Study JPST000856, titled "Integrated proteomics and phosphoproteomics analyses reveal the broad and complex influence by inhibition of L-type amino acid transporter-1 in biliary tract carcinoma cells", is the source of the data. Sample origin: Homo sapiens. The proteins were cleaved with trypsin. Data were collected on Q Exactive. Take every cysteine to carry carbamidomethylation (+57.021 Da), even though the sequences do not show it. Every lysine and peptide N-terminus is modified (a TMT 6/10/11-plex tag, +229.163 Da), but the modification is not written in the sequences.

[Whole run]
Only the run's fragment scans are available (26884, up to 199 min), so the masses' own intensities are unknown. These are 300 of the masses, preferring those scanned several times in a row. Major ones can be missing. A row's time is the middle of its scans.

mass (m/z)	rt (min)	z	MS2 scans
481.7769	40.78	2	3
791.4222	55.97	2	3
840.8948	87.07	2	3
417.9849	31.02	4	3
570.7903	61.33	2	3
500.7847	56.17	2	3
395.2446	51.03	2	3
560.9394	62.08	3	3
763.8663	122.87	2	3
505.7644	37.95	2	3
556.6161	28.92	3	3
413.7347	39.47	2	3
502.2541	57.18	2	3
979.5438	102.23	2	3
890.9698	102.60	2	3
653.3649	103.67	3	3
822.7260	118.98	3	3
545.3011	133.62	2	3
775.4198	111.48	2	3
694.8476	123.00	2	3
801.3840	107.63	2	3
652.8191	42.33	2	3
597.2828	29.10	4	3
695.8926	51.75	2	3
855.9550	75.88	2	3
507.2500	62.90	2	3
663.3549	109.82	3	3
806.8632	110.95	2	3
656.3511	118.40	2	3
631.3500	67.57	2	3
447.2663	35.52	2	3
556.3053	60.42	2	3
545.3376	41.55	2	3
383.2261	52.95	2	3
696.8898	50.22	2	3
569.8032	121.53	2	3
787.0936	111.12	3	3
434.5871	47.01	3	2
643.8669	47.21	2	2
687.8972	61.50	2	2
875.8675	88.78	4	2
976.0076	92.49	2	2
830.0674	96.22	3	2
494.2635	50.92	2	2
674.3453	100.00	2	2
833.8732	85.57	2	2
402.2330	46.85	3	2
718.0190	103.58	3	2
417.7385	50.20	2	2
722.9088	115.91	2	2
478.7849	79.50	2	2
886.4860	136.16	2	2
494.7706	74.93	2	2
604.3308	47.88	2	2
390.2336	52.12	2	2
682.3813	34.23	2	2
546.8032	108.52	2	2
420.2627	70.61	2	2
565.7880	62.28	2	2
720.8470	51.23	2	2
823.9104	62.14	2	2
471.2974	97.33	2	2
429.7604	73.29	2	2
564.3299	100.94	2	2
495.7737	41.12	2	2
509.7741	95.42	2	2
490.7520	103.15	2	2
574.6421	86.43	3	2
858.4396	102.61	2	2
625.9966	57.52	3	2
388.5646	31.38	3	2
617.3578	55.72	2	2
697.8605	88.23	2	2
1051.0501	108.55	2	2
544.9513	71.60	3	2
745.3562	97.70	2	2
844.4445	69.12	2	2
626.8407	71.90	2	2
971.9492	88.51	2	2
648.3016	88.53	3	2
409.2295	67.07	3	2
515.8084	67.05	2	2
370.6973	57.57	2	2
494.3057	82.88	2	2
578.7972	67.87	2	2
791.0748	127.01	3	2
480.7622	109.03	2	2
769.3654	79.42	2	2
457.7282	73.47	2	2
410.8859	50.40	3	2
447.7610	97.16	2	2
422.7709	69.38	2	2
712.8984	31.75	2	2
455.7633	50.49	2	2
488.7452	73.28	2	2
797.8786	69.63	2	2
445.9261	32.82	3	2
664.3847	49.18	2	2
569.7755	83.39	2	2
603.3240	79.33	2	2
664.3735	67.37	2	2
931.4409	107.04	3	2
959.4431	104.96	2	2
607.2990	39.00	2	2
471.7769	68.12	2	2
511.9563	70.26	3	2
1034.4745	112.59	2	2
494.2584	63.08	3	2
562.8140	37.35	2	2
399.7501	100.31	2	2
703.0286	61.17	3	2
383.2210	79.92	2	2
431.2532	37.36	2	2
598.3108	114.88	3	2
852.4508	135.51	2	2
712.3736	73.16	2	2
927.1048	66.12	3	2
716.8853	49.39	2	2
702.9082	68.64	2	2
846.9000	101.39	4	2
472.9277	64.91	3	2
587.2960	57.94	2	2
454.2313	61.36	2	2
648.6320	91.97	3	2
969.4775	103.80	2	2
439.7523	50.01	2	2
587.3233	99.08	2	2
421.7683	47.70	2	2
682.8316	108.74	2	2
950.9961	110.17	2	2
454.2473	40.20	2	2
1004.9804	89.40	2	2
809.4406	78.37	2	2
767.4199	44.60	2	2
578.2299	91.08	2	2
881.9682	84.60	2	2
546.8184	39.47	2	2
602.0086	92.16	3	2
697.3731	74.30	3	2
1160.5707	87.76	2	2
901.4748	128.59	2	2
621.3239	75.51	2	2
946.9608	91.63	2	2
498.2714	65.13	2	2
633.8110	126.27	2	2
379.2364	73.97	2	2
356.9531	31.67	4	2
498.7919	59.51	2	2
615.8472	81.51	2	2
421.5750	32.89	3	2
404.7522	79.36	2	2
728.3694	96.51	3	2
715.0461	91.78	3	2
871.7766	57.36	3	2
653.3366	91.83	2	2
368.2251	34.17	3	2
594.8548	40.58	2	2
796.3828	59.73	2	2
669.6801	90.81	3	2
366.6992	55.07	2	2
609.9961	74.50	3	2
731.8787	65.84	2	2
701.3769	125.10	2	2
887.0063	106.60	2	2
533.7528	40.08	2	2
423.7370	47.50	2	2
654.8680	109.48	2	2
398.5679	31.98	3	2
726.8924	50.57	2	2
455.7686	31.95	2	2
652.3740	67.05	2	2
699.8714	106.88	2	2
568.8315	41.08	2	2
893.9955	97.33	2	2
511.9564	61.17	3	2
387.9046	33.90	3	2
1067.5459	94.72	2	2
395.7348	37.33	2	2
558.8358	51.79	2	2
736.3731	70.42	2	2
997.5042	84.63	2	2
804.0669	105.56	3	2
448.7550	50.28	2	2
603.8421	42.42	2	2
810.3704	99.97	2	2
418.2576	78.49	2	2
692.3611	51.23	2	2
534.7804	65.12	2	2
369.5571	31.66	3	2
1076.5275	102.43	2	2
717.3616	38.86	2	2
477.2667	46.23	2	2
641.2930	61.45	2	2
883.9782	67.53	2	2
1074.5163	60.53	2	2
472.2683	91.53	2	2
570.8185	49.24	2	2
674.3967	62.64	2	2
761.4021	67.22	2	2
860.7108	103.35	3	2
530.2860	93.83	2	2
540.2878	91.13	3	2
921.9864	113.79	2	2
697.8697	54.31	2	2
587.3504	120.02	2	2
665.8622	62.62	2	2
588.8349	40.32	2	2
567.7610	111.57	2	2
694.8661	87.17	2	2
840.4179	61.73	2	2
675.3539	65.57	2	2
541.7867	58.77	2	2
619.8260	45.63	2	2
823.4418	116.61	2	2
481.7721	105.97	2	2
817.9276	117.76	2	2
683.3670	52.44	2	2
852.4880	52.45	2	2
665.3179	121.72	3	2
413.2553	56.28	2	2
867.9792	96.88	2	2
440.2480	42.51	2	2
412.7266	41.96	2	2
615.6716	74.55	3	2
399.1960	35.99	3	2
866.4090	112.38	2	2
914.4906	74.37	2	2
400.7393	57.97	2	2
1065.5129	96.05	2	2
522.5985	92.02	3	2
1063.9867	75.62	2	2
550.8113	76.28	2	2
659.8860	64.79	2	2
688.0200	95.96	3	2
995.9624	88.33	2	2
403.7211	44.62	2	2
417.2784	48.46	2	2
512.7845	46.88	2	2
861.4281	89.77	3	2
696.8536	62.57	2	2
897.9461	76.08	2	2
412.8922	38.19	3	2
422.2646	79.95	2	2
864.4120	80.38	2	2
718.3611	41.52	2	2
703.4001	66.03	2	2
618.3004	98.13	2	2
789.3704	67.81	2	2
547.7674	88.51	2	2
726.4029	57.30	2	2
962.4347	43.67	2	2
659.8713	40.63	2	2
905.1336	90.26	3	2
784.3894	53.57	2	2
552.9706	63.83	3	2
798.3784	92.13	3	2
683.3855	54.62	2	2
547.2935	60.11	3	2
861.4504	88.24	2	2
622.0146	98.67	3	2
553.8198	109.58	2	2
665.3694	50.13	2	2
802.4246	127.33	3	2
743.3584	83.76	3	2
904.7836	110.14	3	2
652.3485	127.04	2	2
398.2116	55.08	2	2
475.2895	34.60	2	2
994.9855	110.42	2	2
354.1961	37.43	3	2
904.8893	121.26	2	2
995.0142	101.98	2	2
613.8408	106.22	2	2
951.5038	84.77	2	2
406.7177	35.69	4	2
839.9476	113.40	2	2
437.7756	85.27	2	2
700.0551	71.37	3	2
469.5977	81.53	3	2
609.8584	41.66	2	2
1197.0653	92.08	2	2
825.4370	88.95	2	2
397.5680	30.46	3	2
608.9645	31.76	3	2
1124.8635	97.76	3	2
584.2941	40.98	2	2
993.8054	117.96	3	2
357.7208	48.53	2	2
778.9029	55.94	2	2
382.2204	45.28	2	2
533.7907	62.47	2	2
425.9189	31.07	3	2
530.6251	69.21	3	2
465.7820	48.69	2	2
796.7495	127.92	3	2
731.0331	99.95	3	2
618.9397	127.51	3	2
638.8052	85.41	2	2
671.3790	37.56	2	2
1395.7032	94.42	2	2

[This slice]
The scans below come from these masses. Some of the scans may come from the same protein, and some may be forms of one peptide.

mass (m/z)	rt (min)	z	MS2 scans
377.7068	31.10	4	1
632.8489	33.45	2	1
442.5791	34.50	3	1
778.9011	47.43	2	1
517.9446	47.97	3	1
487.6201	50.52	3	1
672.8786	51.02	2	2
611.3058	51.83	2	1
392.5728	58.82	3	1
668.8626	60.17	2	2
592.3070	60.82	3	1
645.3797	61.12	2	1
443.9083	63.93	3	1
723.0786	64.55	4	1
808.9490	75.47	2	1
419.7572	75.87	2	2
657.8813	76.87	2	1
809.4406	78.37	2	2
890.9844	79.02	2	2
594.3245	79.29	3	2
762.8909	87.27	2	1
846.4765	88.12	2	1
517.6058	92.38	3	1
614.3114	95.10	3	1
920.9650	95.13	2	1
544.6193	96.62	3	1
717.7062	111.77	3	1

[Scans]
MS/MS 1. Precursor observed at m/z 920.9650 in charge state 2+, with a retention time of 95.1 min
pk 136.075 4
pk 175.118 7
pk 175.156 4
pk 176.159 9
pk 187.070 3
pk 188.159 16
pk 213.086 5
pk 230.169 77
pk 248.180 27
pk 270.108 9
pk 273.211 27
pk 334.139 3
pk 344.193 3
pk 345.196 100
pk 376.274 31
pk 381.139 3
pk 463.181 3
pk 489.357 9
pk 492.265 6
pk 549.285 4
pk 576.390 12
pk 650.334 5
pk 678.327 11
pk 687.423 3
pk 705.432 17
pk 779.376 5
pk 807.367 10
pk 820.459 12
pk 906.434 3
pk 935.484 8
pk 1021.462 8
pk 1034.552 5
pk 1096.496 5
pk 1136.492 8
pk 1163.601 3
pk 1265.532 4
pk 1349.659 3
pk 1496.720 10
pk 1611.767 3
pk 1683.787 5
Call: N[Deamidated]FGEEVDDESLK
Confidence in the match: secure
Assignments: y1 at 376.274, y2 at 489.357, y3 at 576.390, y4 at 705.432, y5 at 820.459, y6 at 935.484, y7 at 1034.552, y8 at 1163.601, y10 at 1349.659, y11 at 1496.720, b1 at 345.196, b2 at 492.265, b3 at 549.285, b4 at 678.327, b5 at 807.367, b6 at 906.434, b7 at 1021.462, b8 at 1136.492, b9 at 1265.532, y4-H2O at 687.423, a4 at 650.334, a5 at 779.376, internal-GE at 187.070, internal-FGE at 334.139, internal-FGEE at 463.181, tag ion at 230.169

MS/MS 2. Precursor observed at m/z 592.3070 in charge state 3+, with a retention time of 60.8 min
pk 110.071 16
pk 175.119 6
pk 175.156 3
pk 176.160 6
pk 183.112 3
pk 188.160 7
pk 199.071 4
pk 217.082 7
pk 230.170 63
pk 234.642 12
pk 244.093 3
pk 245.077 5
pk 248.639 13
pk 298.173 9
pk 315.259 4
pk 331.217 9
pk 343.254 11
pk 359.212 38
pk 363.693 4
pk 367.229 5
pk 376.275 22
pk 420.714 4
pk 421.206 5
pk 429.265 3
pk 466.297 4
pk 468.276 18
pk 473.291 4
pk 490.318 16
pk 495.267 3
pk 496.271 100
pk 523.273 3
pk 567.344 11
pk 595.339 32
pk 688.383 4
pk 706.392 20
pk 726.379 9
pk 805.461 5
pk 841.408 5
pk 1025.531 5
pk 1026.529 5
Call: EHVMN[Deamidated]EVDTNK
Confidence in the match: secure
Assignments: y1 at 376.275, y2 at 490.318, y4 at 706.392, y5 at 805.461, b1 at 359.212, b2 at 496.271, b2++ at 248.639, b3 at 595.339, b3++ at 298.173, b4 at 726.379, b4++ at 363.693, b5 at 841.408, b5++ at 421.206, y2-NH3 at 473.291, y4-H2O at 688.383, a1 at 331.217, a2 at 468.276, a3 at 567.344, internal-DT-H2O at 199.071, internal-DT at 217.082, internal-N[Deamidated]E at 245.077, imm(H) at 110.071, tag ion at 230.170

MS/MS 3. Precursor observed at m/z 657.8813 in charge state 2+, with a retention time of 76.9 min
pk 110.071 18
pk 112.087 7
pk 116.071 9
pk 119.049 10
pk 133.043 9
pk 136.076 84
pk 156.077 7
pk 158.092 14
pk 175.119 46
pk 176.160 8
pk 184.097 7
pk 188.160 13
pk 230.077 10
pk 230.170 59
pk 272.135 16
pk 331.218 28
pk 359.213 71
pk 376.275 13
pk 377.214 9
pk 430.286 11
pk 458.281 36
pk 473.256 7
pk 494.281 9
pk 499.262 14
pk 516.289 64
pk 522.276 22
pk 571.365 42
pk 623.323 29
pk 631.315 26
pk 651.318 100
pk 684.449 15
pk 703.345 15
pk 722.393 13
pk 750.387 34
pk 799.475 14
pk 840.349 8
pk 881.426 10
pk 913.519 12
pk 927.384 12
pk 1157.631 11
Call: EVLIN[Deamidated]NINR
Confidence in the match: secure
Assignments: y1 at 175.119, y4 at 516.289, y5 at 631.315, b1 at 359.213, b2 at 458.281, b3 at 571.365, b4 at 684.449, b5 at 799.475, b6 at 913.519, y1-NH3 at 158.092, y2-NH3 at 272.135, y4-NH3 at 499.262, a1 at 331.218, a2 at 430.286, internal-N[Deamidated]N at 230.077, imm(R-NH3) at 112.087, tag ion at 230.170

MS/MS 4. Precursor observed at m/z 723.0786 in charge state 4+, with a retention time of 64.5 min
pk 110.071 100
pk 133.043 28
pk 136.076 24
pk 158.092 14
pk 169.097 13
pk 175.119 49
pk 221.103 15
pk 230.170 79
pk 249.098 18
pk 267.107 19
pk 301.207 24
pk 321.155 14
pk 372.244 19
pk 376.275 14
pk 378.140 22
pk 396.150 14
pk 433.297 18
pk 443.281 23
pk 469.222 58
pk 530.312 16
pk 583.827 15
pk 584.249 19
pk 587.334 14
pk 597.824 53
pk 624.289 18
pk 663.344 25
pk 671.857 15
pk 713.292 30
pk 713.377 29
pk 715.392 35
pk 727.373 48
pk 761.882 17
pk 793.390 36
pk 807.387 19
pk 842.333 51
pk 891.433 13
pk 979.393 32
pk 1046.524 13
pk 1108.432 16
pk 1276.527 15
Call: AAASGQPRPEMQCPAEHEEDMYR
Confidence in the match: secure
Assignments: y1 at 175.119, y3 at 469.222, y4 at 584.249, y5 at 713.292, y6 at 842.333, y7 at 979.393, y8 at 1108.432, y10 at 1276.527, b1 at 301.207, b2 at 372.244, b3 at 443.281, b4 at 530.312, b5 at 587.334, b6 at 715.392, b10++ at 597.824, b11++ at 663.344, b12++ at 727.373, b13++ at 807.387, b15++ at 891.433, y1-NH3 at 158.092, y2-NH3 at 321.155, internal-PA at 169.097, internal-EH-H2O at 249.098, internal-EH at 267.107, internal-EHE-H2O at 378.140, internal-EHE at 396.150, imm(H) at 110.071, imm(C(cam)) at 133.043, imm(Y) at 136.076, tag ion at 230.170

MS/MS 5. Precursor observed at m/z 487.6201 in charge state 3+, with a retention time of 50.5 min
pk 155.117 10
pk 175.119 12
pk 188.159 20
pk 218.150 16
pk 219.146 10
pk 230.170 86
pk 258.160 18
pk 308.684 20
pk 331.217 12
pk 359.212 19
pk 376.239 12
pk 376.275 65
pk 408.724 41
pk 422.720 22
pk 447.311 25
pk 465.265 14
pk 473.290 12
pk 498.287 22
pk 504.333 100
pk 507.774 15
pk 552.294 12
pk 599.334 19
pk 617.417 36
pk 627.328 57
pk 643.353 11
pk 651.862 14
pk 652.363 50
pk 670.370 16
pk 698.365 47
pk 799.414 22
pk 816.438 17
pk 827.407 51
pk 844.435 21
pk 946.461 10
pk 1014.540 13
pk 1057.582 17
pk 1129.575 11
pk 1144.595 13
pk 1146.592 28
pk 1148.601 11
Call: EREAELGAK
Confidence in the match: secure
Assignments: y1 at 376.275, y2 at 447.311, y3 at 504.333, y4 at 617.417, b1 at 359.212, b2++ at 258.160, b5 at 844.435, b5++ at 422.720, b7 at 1014.540, b7++ at 507.774, y7-NH3++ at 465.265, b2-NH3 at 498.287, b3-NH3 at 627.328, b4-NH3 at 698.365, b5-NH3 at 827.407, a1 at 331.217, a5 at 816.438, tag ion at 230.170

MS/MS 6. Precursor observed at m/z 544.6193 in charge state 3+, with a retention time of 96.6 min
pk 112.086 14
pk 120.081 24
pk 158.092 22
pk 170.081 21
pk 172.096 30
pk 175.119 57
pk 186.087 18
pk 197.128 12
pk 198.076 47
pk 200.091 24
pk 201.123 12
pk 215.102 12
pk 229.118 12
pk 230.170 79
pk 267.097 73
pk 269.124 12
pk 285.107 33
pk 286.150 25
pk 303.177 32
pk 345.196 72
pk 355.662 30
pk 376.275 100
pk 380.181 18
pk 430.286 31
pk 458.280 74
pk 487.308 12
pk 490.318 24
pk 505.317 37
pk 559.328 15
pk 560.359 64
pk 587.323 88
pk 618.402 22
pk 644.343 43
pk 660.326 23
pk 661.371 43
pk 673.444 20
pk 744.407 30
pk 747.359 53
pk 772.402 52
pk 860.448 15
Call: DLEGQLSDLEQR
Confidence in the match: secure
Assignments: y1 at 175.119, y2 at 303.177, y5 at 660.326, y6 at 747.359, y7 at 860.448, b1 at 345.196, b2 at 458.280, b3 at 587.323, b4 at 644.343, b5 at 772.402, y1-NH3 at 158.092, y2-NH3 at 286.150, a2 at 430.286, a3 at 559.328, a5 at 744.407, internal-GQ at 186.087, internal-LS at 201.123, internal-DL at 229.118, imm(R-NH3) at 112.086, tag ion at 230.170

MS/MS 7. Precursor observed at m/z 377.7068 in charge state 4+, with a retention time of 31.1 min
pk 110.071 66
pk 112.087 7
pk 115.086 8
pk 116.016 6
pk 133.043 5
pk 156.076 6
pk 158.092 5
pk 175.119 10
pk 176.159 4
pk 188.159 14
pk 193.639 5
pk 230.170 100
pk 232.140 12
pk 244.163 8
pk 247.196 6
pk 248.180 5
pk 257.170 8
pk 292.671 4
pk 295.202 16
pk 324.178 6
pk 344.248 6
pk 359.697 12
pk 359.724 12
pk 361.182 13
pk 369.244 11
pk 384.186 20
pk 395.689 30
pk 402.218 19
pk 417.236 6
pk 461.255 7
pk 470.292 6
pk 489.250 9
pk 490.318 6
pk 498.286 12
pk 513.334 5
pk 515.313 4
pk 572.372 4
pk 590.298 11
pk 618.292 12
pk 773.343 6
Call: RECDEGRK
Confidence in the match: secure
Assignments: y3++ at 295.202, y4++ at 359.724, y5++ at 417.236, b1++ at 193.639, b2 at 515.313, b4++ at 395.689, y3-NH3 at 572.372, b2-NH3 at 498.286, b4-NH3 at 773.343, imm(R-NH3) at 112.087, imm(C(cam)) at 133.043, tag ion at 230.170

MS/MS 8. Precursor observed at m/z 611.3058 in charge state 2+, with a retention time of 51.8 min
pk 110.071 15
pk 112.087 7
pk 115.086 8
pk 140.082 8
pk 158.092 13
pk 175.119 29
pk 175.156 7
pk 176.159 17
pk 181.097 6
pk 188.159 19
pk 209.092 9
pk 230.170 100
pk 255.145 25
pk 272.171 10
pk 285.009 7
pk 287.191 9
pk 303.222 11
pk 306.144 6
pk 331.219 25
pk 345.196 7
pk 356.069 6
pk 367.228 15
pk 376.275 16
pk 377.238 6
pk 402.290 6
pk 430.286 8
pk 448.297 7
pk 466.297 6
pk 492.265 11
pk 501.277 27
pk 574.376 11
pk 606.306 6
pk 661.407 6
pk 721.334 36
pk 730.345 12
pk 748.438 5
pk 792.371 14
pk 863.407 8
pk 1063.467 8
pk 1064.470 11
Call: FDNDAASPR
Confidence in the match: secure
Assignments: y1 at 175.119, y2 at 272.171, y5 at 501.277, y7 at 730.345, b1 at 377.238, b2 at 492.265, b3 at 606.306, b4 at 721.334, b5 at 792.371, b6 at 863.407, y1-NH3 at 158.092, y2-NH3 at 255.145, imm(R-NH3) at 112.087, tag ion at 230.170

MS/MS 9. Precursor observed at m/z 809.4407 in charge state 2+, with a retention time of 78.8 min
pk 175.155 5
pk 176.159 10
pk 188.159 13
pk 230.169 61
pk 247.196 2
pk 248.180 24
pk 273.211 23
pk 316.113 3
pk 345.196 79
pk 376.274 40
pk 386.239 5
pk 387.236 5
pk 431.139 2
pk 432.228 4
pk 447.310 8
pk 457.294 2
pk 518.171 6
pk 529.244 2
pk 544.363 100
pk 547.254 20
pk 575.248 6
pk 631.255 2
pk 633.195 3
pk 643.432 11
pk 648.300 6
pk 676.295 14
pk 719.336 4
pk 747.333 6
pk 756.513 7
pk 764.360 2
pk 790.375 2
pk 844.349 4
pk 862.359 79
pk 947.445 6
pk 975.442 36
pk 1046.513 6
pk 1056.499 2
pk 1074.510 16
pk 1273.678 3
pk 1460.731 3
Call: N[Deamidated]SDEADLVPAK
Confidence in the match: secure
Assignments: y1 at 376.274, y2 at 447.310, y3 at 544.363, y4 at 643.432, y5 at 756.513, y10 at 1273.678, b1 at 345.196, b2 at 432.228, b3 at 547.254, b4 at 676.295, b5 at 747.333, b6 at 862.359, b7 at 975.442, b8 at 1074.510, b3-H2O at 529.244, b6-H2O at 844.349, b8-H2O at 1056.499, a4 at 648.300, a5 at 719.336, a7 at 947.445, a8 at 1046.513, internal-DEA at 316.113, internal-DEAD at 431.139, tag ion at 230.169

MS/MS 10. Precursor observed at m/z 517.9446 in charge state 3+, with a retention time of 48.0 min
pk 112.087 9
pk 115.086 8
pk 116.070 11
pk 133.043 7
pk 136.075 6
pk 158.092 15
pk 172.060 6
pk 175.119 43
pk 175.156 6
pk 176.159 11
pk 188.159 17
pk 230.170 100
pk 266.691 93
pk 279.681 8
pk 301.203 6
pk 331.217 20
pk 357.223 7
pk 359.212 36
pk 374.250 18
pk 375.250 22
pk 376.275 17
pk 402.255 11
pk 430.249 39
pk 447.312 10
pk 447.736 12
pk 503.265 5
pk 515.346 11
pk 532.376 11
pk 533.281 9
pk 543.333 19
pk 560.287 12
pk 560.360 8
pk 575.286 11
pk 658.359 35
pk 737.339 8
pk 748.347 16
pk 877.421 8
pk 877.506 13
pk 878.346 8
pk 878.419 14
Call: EALN[Deamidated]SCN[Deamidated]KR
Confidence in the match: secure
Assignments: y1 at 175.119, y2 at 532.376, y2++ at 266.691, y5++ at 447.736, b1 at 359.212, b2 at 430.249, b3 at 543.333, b4 at 658.359, y1-NH3 at 158.092, a1 at 331.217, a2 at 402.255, imm(R-NH3) at 112.087, imm(C(cam)) at 133.043, tag ion at 230.170

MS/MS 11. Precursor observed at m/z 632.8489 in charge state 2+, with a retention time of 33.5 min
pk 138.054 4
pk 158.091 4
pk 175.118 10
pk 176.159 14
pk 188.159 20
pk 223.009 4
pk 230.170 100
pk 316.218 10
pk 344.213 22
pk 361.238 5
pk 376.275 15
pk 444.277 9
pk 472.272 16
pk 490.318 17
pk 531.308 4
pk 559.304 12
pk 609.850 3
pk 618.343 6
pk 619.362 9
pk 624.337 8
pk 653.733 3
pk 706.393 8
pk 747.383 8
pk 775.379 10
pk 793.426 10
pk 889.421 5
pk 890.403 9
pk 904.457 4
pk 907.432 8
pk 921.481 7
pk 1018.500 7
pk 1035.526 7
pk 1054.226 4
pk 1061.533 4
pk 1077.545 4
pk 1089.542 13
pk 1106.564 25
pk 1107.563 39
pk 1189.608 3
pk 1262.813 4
Call: NQSSENK
Confidence in the match: secure
Assignments: y1 at 376.275, y2 at 490.318, y3 at 619.362, y4 at 706.393, y5 at 793.426, y6 at 921.481, b1 at 344.213, b2 at 472.272, b3 at 559.304, b5 at 775.379, b6 at 889.421, y6-NH3 at 904.457, a1 at 316.218, a2 at 444.277, a3 at 531.308, a5 at 747.383, precursor-NH3++ at 624.337, tag ion at 230.170

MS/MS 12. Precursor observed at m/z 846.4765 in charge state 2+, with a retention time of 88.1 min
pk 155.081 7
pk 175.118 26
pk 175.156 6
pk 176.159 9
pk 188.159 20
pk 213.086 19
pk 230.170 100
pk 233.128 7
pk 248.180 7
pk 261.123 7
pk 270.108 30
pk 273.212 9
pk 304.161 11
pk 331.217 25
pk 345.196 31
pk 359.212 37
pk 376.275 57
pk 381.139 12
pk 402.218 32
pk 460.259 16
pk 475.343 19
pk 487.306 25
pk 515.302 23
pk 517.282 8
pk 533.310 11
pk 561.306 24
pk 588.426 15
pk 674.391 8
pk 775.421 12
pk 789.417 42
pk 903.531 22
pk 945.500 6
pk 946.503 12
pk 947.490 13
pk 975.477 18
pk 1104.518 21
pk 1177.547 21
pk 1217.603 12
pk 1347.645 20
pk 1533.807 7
Call: ETTIDGEELVK
Confidence in the match: secure
Assignments: y1 at 376.275, y2 at 475.343, y3 at 588.426, y6 at 903.531, b1 at 359.212, b2 at 460.259, b3 at 561.306, b4 at 674.391, b5 at 789.417, b7 at 975.477, b8 at 1104.518, b9 at 1217.603, a1 at 331.217, a3 at 533.310, a7 at 947.490, tag ion at 230.170

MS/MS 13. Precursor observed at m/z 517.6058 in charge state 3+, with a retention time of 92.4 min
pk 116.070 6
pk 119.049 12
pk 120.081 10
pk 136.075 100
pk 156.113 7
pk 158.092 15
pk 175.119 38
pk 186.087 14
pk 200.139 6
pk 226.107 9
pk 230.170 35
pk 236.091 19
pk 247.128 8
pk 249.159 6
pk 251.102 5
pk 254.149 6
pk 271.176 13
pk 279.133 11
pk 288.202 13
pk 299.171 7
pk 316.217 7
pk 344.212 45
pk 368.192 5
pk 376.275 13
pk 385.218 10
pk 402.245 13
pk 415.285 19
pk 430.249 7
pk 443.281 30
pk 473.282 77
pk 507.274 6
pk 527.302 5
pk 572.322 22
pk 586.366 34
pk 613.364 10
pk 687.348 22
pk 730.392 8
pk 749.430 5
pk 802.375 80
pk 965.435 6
Call: NVEDDYIANLR
Confidence in the match: secure
Assignments: y1 at 175.119, y2 at 288.202, y3 at 402.245, y4 at 473.282, y5 at 586.366, y6 at 749.430, b1 at 344.212, b2 at 443.281, b3 at 572.322, b4 at 687.348, b5 at 802.375, b6 at 965.435, y1-NH3 at 158.092, y2-NH3 at 271.176, y3-NH3 at 385.218, a1 at 316.217, a2 at 415.285, internal-AN at 186.087, internal-IAN at 299.171, imm(Y) at 136.075, tag ion at 230.170

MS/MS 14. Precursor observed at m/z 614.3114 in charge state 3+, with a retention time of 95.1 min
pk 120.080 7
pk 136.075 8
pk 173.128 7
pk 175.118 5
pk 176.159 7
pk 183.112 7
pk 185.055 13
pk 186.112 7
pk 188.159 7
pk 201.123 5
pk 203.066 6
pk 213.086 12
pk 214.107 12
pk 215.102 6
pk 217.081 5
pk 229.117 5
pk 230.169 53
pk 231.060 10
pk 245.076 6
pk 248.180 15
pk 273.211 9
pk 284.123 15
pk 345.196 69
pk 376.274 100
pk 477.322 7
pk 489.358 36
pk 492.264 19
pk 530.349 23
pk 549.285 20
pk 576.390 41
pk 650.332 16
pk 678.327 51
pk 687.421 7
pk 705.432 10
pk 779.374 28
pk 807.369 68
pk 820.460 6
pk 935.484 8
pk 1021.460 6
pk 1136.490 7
The same neutral mass as scan 1, at another charge and at about the same time. Shared peaks include scan 1's b7, b8, y1, y2, y3, y4, y5 and y6.
Call: N[Deamidated]FGEEVDDESLK
Confidence in the match: secure
Assignments: y1 at 376.274, y2 at 489.358, y3 at 576.390, y4 at 705.432, y5 at 820.460, y6 at 935.484, b1 at 345.196, b2 at 492.264, b3 at 549.285, b4 at 678.327, b5 at 807.369, b7 at 1021.460, b8 at 1136.490, y4-H2O at 687.421, a4 at 650.332, a5 at 779.374, internal-SL-CO at 173.128, internal-SL-H2O at 183.112, internal-SL at 201.123, internal-DD-CO at 203.066, internal-VD at 215.102, internal-ES at 217.081, internal-EV at 229.117, internal-DD at 231.060, internal-DE at 245.076, imm(F) at 120.080, tag ion at 230.169

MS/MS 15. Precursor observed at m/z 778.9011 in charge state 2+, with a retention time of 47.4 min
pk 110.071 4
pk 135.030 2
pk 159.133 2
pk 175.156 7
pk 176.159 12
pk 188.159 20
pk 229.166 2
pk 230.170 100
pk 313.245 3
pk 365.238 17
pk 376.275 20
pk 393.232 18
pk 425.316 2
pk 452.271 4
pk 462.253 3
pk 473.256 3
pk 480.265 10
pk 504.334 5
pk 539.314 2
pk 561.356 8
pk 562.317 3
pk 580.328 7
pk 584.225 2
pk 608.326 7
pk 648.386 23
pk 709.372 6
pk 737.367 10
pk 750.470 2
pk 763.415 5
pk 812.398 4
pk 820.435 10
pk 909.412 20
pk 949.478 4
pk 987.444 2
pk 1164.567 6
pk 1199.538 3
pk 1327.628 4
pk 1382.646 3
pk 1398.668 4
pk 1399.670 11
Call: YSQEGN[Deamidated]SGQK
Confidence in the match: secure
Assignments: y1 at 376.275, y2 at 504.334, y3 at 561.356, y4 at 648.386, y5 at 763.415, y6 at 820.435, y7 at 949.478, y9 at 1164.567, b1 at 393.232, b2 at 480.265, b3 at 608.326, b4 at 737.367, b6 at 909.412, b2-H2O at 462.253, a1 at 365.238, a2 at 452.271, a3 at 580.328, a4 at 709.372, tag ion at 230.170

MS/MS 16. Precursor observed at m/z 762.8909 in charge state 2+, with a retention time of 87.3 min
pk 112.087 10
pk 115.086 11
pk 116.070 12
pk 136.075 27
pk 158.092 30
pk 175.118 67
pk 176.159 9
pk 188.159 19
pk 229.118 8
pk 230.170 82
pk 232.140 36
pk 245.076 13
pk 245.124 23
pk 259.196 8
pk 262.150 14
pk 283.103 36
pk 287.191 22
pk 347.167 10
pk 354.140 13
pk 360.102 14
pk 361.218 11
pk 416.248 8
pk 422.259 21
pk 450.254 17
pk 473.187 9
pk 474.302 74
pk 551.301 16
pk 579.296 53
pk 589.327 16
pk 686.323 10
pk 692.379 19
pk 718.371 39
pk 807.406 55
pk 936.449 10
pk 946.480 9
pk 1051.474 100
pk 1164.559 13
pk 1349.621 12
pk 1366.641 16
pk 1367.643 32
Call: GYEIDEDIVSR
Confidence in the match: secure
Assignments: y1 at 175.118, y2 at 262.150, y3 at 361.218, y4 at 474.302, y5 at 589.327, y6 at 718.371, y8 at 946.480, b1 at 287.191, b2 at 450.254, b3 at 579.296, b4 at 692.379, b5 at 807.406, b6 at 936.449, b7 at 1051.474, b8 at 1164.559, y1-NH3 at 158.092, y2-NH3 at 245.124, a1 at 259.196, a2 at 422.259, a3 at 551.301, internal-ID at 229.118, internal-DE at 245.076, internal-DED at 360.102, internal-IDED at 473.187, imm(R-NH3) at 112.087, imm(Y) at 136.075, tag ion at 230.170

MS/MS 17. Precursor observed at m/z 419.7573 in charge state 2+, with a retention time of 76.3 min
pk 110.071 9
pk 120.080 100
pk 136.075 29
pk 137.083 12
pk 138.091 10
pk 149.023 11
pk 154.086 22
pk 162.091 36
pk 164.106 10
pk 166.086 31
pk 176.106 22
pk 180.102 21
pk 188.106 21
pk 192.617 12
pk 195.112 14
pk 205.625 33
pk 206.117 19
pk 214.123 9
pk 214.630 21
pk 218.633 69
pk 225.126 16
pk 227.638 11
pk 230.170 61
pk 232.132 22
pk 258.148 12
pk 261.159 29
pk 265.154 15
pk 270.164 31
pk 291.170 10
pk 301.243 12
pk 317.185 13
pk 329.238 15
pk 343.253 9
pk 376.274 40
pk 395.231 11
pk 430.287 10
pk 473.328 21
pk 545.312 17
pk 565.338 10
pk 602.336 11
Call: not identified

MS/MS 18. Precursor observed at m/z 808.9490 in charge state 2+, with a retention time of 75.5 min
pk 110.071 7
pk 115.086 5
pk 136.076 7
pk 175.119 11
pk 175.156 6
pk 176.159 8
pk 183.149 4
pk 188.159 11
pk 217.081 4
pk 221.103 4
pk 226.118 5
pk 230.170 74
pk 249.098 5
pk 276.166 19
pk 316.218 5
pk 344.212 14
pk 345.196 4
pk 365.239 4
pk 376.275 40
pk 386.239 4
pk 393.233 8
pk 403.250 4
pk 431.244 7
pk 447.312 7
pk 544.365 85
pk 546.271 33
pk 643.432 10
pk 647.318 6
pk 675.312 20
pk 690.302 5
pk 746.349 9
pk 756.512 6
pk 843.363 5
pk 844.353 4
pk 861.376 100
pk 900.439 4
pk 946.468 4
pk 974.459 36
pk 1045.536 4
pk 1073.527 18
Relative to scan 9, the neutral mass is about 0.98 Da lighter. Recurring here: that scan's y1, y2, y3, y4 and y5. Shifted by that mass: that scan's b1 to 344.212, b2 to 431.244, b3 to 546.271, b4 to 675.312, b5 to 746.349.
Call: NSDEADLVPAK
Confidence in the match: secure
Assignments: y1 at 376.275, y2 at 447.312, y3 at 544.365, y4 at 643.432, y5 at 756.512, b1 at 344.212, b2 at 431.244, b3 at 546.271, b4 at 675.312, b5 at 746.349, b6 at 861.376, b7 at 974.459, b8 at 1073.527, b6-H2O at 843.363, b6-NH3 at 844.353, a1 at 316.218, a2 at 403.250, a4 at 647.318, a7 at 946.468, a8 at 1045.536, tag ion at 230.170

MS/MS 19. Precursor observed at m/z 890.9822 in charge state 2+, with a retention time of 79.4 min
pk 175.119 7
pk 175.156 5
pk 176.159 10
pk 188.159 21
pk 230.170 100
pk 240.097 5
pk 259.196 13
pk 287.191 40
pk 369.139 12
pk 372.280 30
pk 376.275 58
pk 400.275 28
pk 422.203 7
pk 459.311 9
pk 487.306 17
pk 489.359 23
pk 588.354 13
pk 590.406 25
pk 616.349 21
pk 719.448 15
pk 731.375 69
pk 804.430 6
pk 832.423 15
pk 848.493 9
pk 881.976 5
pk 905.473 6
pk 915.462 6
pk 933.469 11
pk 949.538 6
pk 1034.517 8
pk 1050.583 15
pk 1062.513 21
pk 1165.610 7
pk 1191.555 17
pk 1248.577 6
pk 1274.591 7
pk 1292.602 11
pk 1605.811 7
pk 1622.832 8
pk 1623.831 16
Call: GLSEDTTEETLK
Confidence in the match: secure
Assignments: y1 at 376.275, y2 at 489.359, y3 at 590.406, y4 at 719.448, y5 at 848.493, y6 at 949.538, y7 at 1050.583, y8 at 1165.610, b1 at 287.191, b2 at 400.275, b3 at 487.306, b4 at 616.349, b5 at 731.375, b6 at 832.423, b7 at 933.469, b8 at 1062.513, b9 at 1191.555, b10 at 1292.602, b7-H2O at 915.462, b10-H2O at 1274.591, a1 at 259.196, a2 at 372.280, a3 at 459.311, a4 at 588.354, a6 at 804.430, a7 at 905.473, a8 at 1034.517, precursor-H2O++ at 881.976, tag ion at 230.170

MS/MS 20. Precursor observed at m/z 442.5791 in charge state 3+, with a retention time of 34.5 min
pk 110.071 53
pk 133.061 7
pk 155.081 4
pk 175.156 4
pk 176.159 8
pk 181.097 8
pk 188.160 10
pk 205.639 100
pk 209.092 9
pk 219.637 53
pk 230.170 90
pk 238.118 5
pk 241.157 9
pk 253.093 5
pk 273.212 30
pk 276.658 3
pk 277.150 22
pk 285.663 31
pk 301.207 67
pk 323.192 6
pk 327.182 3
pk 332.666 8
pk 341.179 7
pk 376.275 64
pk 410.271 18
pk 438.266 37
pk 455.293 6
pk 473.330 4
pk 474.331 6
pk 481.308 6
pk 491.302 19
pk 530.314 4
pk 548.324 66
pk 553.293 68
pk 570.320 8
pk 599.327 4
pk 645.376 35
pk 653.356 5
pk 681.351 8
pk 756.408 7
Call: AHDQPGDK
Confidence in the match: secure
Assignments: y1 at 376.275, y2 at 491.302, y3 at 548.324, y4 at 645.376, y4++ at 323.192, b1 at 301.207, b2 at 438.266, b2++ at 219.637, b3 at 553.293, b3++ at 277.150, b4 at 681.351, b4++ at 341.179, y3-H2O at 530.314, y5-NH3 at 756.408, b4-NH3++ at 332.666, a1 at 273.212, a2 at 410.271, a4 at 653.356, internal-PG at 155.081, internal-HD at 253.093, imm(H) at 110.071, tag ion at 230.170

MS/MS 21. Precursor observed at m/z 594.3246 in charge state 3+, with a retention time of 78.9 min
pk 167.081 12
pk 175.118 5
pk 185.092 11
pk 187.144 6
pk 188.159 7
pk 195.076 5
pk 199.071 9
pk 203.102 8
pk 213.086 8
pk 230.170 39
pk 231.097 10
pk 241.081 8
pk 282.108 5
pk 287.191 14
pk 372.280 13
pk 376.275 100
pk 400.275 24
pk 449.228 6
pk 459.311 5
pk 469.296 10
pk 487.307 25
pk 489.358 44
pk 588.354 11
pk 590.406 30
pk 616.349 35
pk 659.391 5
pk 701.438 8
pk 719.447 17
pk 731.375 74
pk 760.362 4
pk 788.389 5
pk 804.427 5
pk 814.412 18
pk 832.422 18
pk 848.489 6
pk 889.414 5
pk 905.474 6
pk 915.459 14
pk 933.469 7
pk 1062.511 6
Same neutral mass as scan 19, at another charge. Shared peaks include scan 19's b6, b7, b8, y1, y2, y3, y4 and y5.
Call: GLSEDTTEETLK
Confidence in the match: secure
Assignments: y1 at 376.275, y2 at 489.358, y3 at 590.406, y4 at 719.447, y5 at 848.489, b1 at 287.191, b2 at 400.275, b3 at 487.307, b4 at 616.349, b5 at 731.375, b6 at 832.422, b7 at 933.469, b8 at 1062.511, y4-H2O at 701.438, b3-H2O at 469.296, b6-H2O at 814.412, b7-H2O at 915.459, a2 at 372.280, a3 at 459.311, a4 at 588.354, a6 at 804.427, a7 at 905.474, internal-TT-H2O at 185.092, internal-TT at 203.102, internal-TE-H2O at 213.086, internal-TE at 231.097, tag ion at 230.170

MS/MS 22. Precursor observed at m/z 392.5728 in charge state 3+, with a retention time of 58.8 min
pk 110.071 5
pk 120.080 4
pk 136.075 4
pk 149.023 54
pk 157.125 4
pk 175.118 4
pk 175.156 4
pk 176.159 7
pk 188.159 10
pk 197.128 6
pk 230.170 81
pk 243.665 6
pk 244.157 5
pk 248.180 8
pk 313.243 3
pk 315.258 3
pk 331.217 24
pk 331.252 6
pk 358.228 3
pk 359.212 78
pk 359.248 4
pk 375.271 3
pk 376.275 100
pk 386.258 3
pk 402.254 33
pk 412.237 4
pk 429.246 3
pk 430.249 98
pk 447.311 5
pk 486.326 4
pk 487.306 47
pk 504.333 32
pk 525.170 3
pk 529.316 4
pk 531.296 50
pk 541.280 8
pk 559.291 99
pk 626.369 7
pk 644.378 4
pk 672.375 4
Compared with scan 5, the neutral mass is about 285.14 Da lighter. Shared peaks include scan 5's b1, y1, y2 and y3. Shifted by that mass: that scan's b5 to 559.291 (b3 here).
Call: EAELGAK
Confidence in the match: secure
Assignments: y1 at 376.275, y2 at 447.311, y3 at 504.333, b1 at 359.212, b2 at 430.249, b3 at 559.291, b4 at 672.375, y1-NH3 at 359.248, y3-H2O at 486.326, y3-NH3 at 487.306, y3-NH3++ at 244.157, b2-H2O at 412.237, b3-H2O at 541.280, a1 at 331.217, a2 at 402.254, a3 at 531.296, a4 at 644.378, tag ion at 230.170

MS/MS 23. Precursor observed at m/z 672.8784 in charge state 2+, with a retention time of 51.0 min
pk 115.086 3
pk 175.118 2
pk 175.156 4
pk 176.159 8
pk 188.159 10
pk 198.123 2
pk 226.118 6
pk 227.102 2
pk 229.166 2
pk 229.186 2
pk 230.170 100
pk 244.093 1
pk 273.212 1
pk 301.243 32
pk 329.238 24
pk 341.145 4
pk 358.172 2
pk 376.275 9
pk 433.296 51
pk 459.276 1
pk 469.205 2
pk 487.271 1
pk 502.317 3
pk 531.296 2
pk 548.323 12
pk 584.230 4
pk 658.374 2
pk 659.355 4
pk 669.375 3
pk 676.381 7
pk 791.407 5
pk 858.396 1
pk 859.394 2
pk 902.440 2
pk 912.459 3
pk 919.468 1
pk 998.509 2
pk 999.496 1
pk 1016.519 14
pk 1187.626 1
Call: VPQN[Deamidated]QN[Deamidated]GK
Confidence in the match: secure
Assignments: y1 at 376.275, y2 at 433.296, y3 at 548.323, y4 at 676.381, y5 at 791.407, y6 at 919.468, y7 at 1016.519, b1 at 329.238, b4 at 669.375, b6 at 912.459, y3-NH3 at 531.296, y4-H2O at 658.374, y4-NH3 at 659.355, y6-NH3 at 902.440, y7-NH3 at 999.496, a1 at 301.243, internal-PQ-CO at 198.123, internal-PQ at 226.118, internal-QN[Deamidated] at 244.093, internal-PQN[Deamidated] at 341.145, internal-PQN[Deamidated]Q at 469.205, internal-PQN[Deamidated]QN[Deamidated] at 584.230, tag ion at 230.170

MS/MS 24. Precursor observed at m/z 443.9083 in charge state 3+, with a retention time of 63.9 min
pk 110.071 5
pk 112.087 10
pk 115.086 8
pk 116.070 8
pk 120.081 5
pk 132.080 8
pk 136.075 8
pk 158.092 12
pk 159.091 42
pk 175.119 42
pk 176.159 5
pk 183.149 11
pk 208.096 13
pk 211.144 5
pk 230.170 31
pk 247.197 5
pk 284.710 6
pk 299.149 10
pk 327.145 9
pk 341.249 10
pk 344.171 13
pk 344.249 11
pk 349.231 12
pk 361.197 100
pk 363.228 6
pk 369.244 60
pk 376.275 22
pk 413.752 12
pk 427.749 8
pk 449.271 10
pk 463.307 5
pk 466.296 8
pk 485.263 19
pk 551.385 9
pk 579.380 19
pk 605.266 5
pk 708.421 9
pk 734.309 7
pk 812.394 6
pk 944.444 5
Call: RPLEEDWR
Confidence in the match: secure
Assignments: y1 at 175.119, y2 at 361.197, y4 at 605.266, y5 at 734.309, y7 at 944.444, b4++ at 363.228, b5++ at 427.749, b6++ at 485.263, y1-NH3 at 158.092, y2-NH3 at 344.171, b2-NH3 at 466.296, b3-NH3 at 579.380, b4-NH3 at 708.421, internal-PL-CO at 183.149, internal-PL at 211.144, imm(R-NH3) at 112.087, imm(W) at 159.091, tag ion at 230.170

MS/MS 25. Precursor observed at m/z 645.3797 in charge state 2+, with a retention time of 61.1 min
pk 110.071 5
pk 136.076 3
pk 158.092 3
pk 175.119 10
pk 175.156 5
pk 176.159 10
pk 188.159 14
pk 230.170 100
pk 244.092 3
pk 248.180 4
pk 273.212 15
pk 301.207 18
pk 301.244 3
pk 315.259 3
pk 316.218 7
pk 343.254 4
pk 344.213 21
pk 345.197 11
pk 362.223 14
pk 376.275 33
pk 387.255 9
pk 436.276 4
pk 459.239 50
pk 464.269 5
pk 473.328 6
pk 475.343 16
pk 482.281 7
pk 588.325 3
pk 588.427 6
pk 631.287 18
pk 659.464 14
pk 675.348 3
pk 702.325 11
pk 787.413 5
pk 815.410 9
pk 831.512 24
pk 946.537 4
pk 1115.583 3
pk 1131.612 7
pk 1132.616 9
Call: NN[Deamidated]GDAIVK
Confidence in the match: secure
Assignments: y1 at 376.275, y2 at 475.343, y3 at 588.427, y4 at 659.464, y6 at 831.512, y7 at 946.537, b1 at 344.213, b2 at 459.239, b4 at 631.287, b5 at 702.325, b6 at 815.410, a1 at 316.218, a6 at 787.413, internal-GDA at 244.092, tag ion at 230.170

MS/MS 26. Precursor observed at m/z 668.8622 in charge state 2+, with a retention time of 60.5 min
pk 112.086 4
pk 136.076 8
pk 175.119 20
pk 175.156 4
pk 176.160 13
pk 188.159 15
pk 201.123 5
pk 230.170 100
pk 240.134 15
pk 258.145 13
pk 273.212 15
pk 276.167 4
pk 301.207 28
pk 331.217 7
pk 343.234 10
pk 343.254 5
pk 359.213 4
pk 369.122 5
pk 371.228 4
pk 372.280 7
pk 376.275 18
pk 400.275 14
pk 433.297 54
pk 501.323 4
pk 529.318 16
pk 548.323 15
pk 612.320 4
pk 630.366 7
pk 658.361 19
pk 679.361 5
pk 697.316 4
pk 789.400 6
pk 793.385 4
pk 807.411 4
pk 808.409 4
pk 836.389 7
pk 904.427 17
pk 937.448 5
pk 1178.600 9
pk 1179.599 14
Call: AVEEMN[Deamidated]GK
Confidence in the match: secure
Assignments: y1 at 376.275, y2 at 433.297, y3 at 548.323, y4 at 679.361, y5 at 808.409, y6 at 937.448, b1 at 301.207, b2 at 400.275, b3 at 529.318, b4 at 658.361, b5 at 789.400, b6 at 904.427, a1 at 273.212, a2 at 372.280, a3 at 501.323, a4 at 630.366, tag ion at 230.170

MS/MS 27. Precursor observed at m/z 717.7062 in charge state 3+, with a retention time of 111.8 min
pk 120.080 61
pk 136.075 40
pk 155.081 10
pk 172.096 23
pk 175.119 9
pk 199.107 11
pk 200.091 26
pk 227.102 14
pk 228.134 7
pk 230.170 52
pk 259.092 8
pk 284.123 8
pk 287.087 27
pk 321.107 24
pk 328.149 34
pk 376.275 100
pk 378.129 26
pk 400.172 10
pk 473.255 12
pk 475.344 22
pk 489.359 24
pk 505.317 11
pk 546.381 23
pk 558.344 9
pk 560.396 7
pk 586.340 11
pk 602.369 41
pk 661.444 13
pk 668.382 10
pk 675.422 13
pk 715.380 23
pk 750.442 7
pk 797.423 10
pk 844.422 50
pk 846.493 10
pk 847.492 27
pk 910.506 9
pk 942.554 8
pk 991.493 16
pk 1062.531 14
Call: ENIEEFAMGPEEAVK
Confidence in the match: secure
Assignments: y1 at 376.275, y2 at 475.344, y3 at 546.381, y4 at 675.422, b2 at 473.255, b3 at 586.340, b4 at 715.380, b5 at 844.422, b6 at 991.493, b7 at 1062.531, a3 at 558.344, internal-GP at 155.081, internal-PE-CO at 199.107, internal-PE at 227.102, internal-NI at 228.134, internal-EE at 259.092, internal-GPE at 284.123, imm(F) at 120.080, tag ion at 230.170

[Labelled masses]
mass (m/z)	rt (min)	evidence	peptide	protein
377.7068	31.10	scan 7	RECDEGRK	CUL1
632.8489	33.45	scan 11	NQSSENK	ABHD16A
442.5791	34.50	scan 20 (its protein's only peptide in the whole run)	AHDQPGDK	FADS3 (rests on one peptide)
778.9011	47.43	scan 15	YSQEGN[Deamidated]SGQK	RBM12B
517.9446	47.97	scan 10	EALN[Deamidated]SCN[Deamidated]KR	NCL
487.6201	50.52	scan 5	EREAELGAK	PABPC4
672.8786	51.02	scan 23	VPQN[Deamidated]QN[Deamidated]GK	NCL
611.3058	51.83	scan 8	FDNDAASPR	HLA-E
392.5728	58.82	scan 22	EAELGAK	PABPC4
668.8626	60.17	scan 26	AVEEMN[Deamidated]GK	PABPC4
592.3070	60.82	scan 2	EHVMN[Deamidated]EVDTNK	NUCB2
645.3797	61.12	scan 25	NN[Deamidated]GDAIVK	RBM12B
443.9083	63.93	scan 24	RPLEEDWR	RBM12B
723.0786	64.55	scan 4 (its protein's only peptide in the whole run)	AAASGQPRPEMQCPAEHEEDMYR	OTULIN (rests on one peptide)
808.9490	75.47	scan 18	NSDEADLVPAK	CBX1
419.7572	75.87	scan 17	no label	-
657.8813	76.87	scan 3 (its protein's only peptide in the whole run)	EVLIN[Deamidated]NINR	EIF2S1 (rests on one peptide)
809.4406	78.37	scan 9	N[Deamidated]SDEADLVPAK	CBX1
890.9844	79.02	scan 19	GLSEDTTEETLK	NCL
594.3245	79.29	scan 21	GLSEDTTEETLK	NCL
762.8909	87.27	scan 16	GYEIDEDIVSR	TOR1A
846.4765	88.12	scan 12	ETTIDGEELVK	KIF11
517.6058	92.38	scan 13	NVEDDYIANLR	DNAJB12
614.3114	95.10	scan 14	N[Deamidated]FGEEVDDESLK	PABPC4
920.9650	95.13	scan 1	N[Deamidated]FGEEVDDESLK	PABPC4
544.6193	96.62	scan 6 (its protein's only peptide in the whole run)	DLEGQLSDLEQR	HOMER1 (rests on one peptide)
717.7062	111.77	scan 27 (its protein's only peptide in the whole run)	ENIEEFAMGPEEAVK	ARMC6 (rests on one peptide)

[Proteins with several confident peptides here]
- Scans 1, 5, 14, 22 and 26: 4 peptides of Polyadenylate-binding protein 4 (PABPC4, Q13310). These scans cover residues 178-186, 197-208 and 247-254 of its 644 residues.
- Scans 10, 19, 21 and 23: 3 peptides of Nucleolin (NCL, P19338). These scans cover residues 514-521, 538-546 and 578-589 of its 710 residues.
- Scans 15, 24 and 25: 3 peptides of RNA-binding protein 12B (RBM12B, Q8IXT5). These scans cover residues 193-200, 390-399 and 621-628 of its 1001 residues.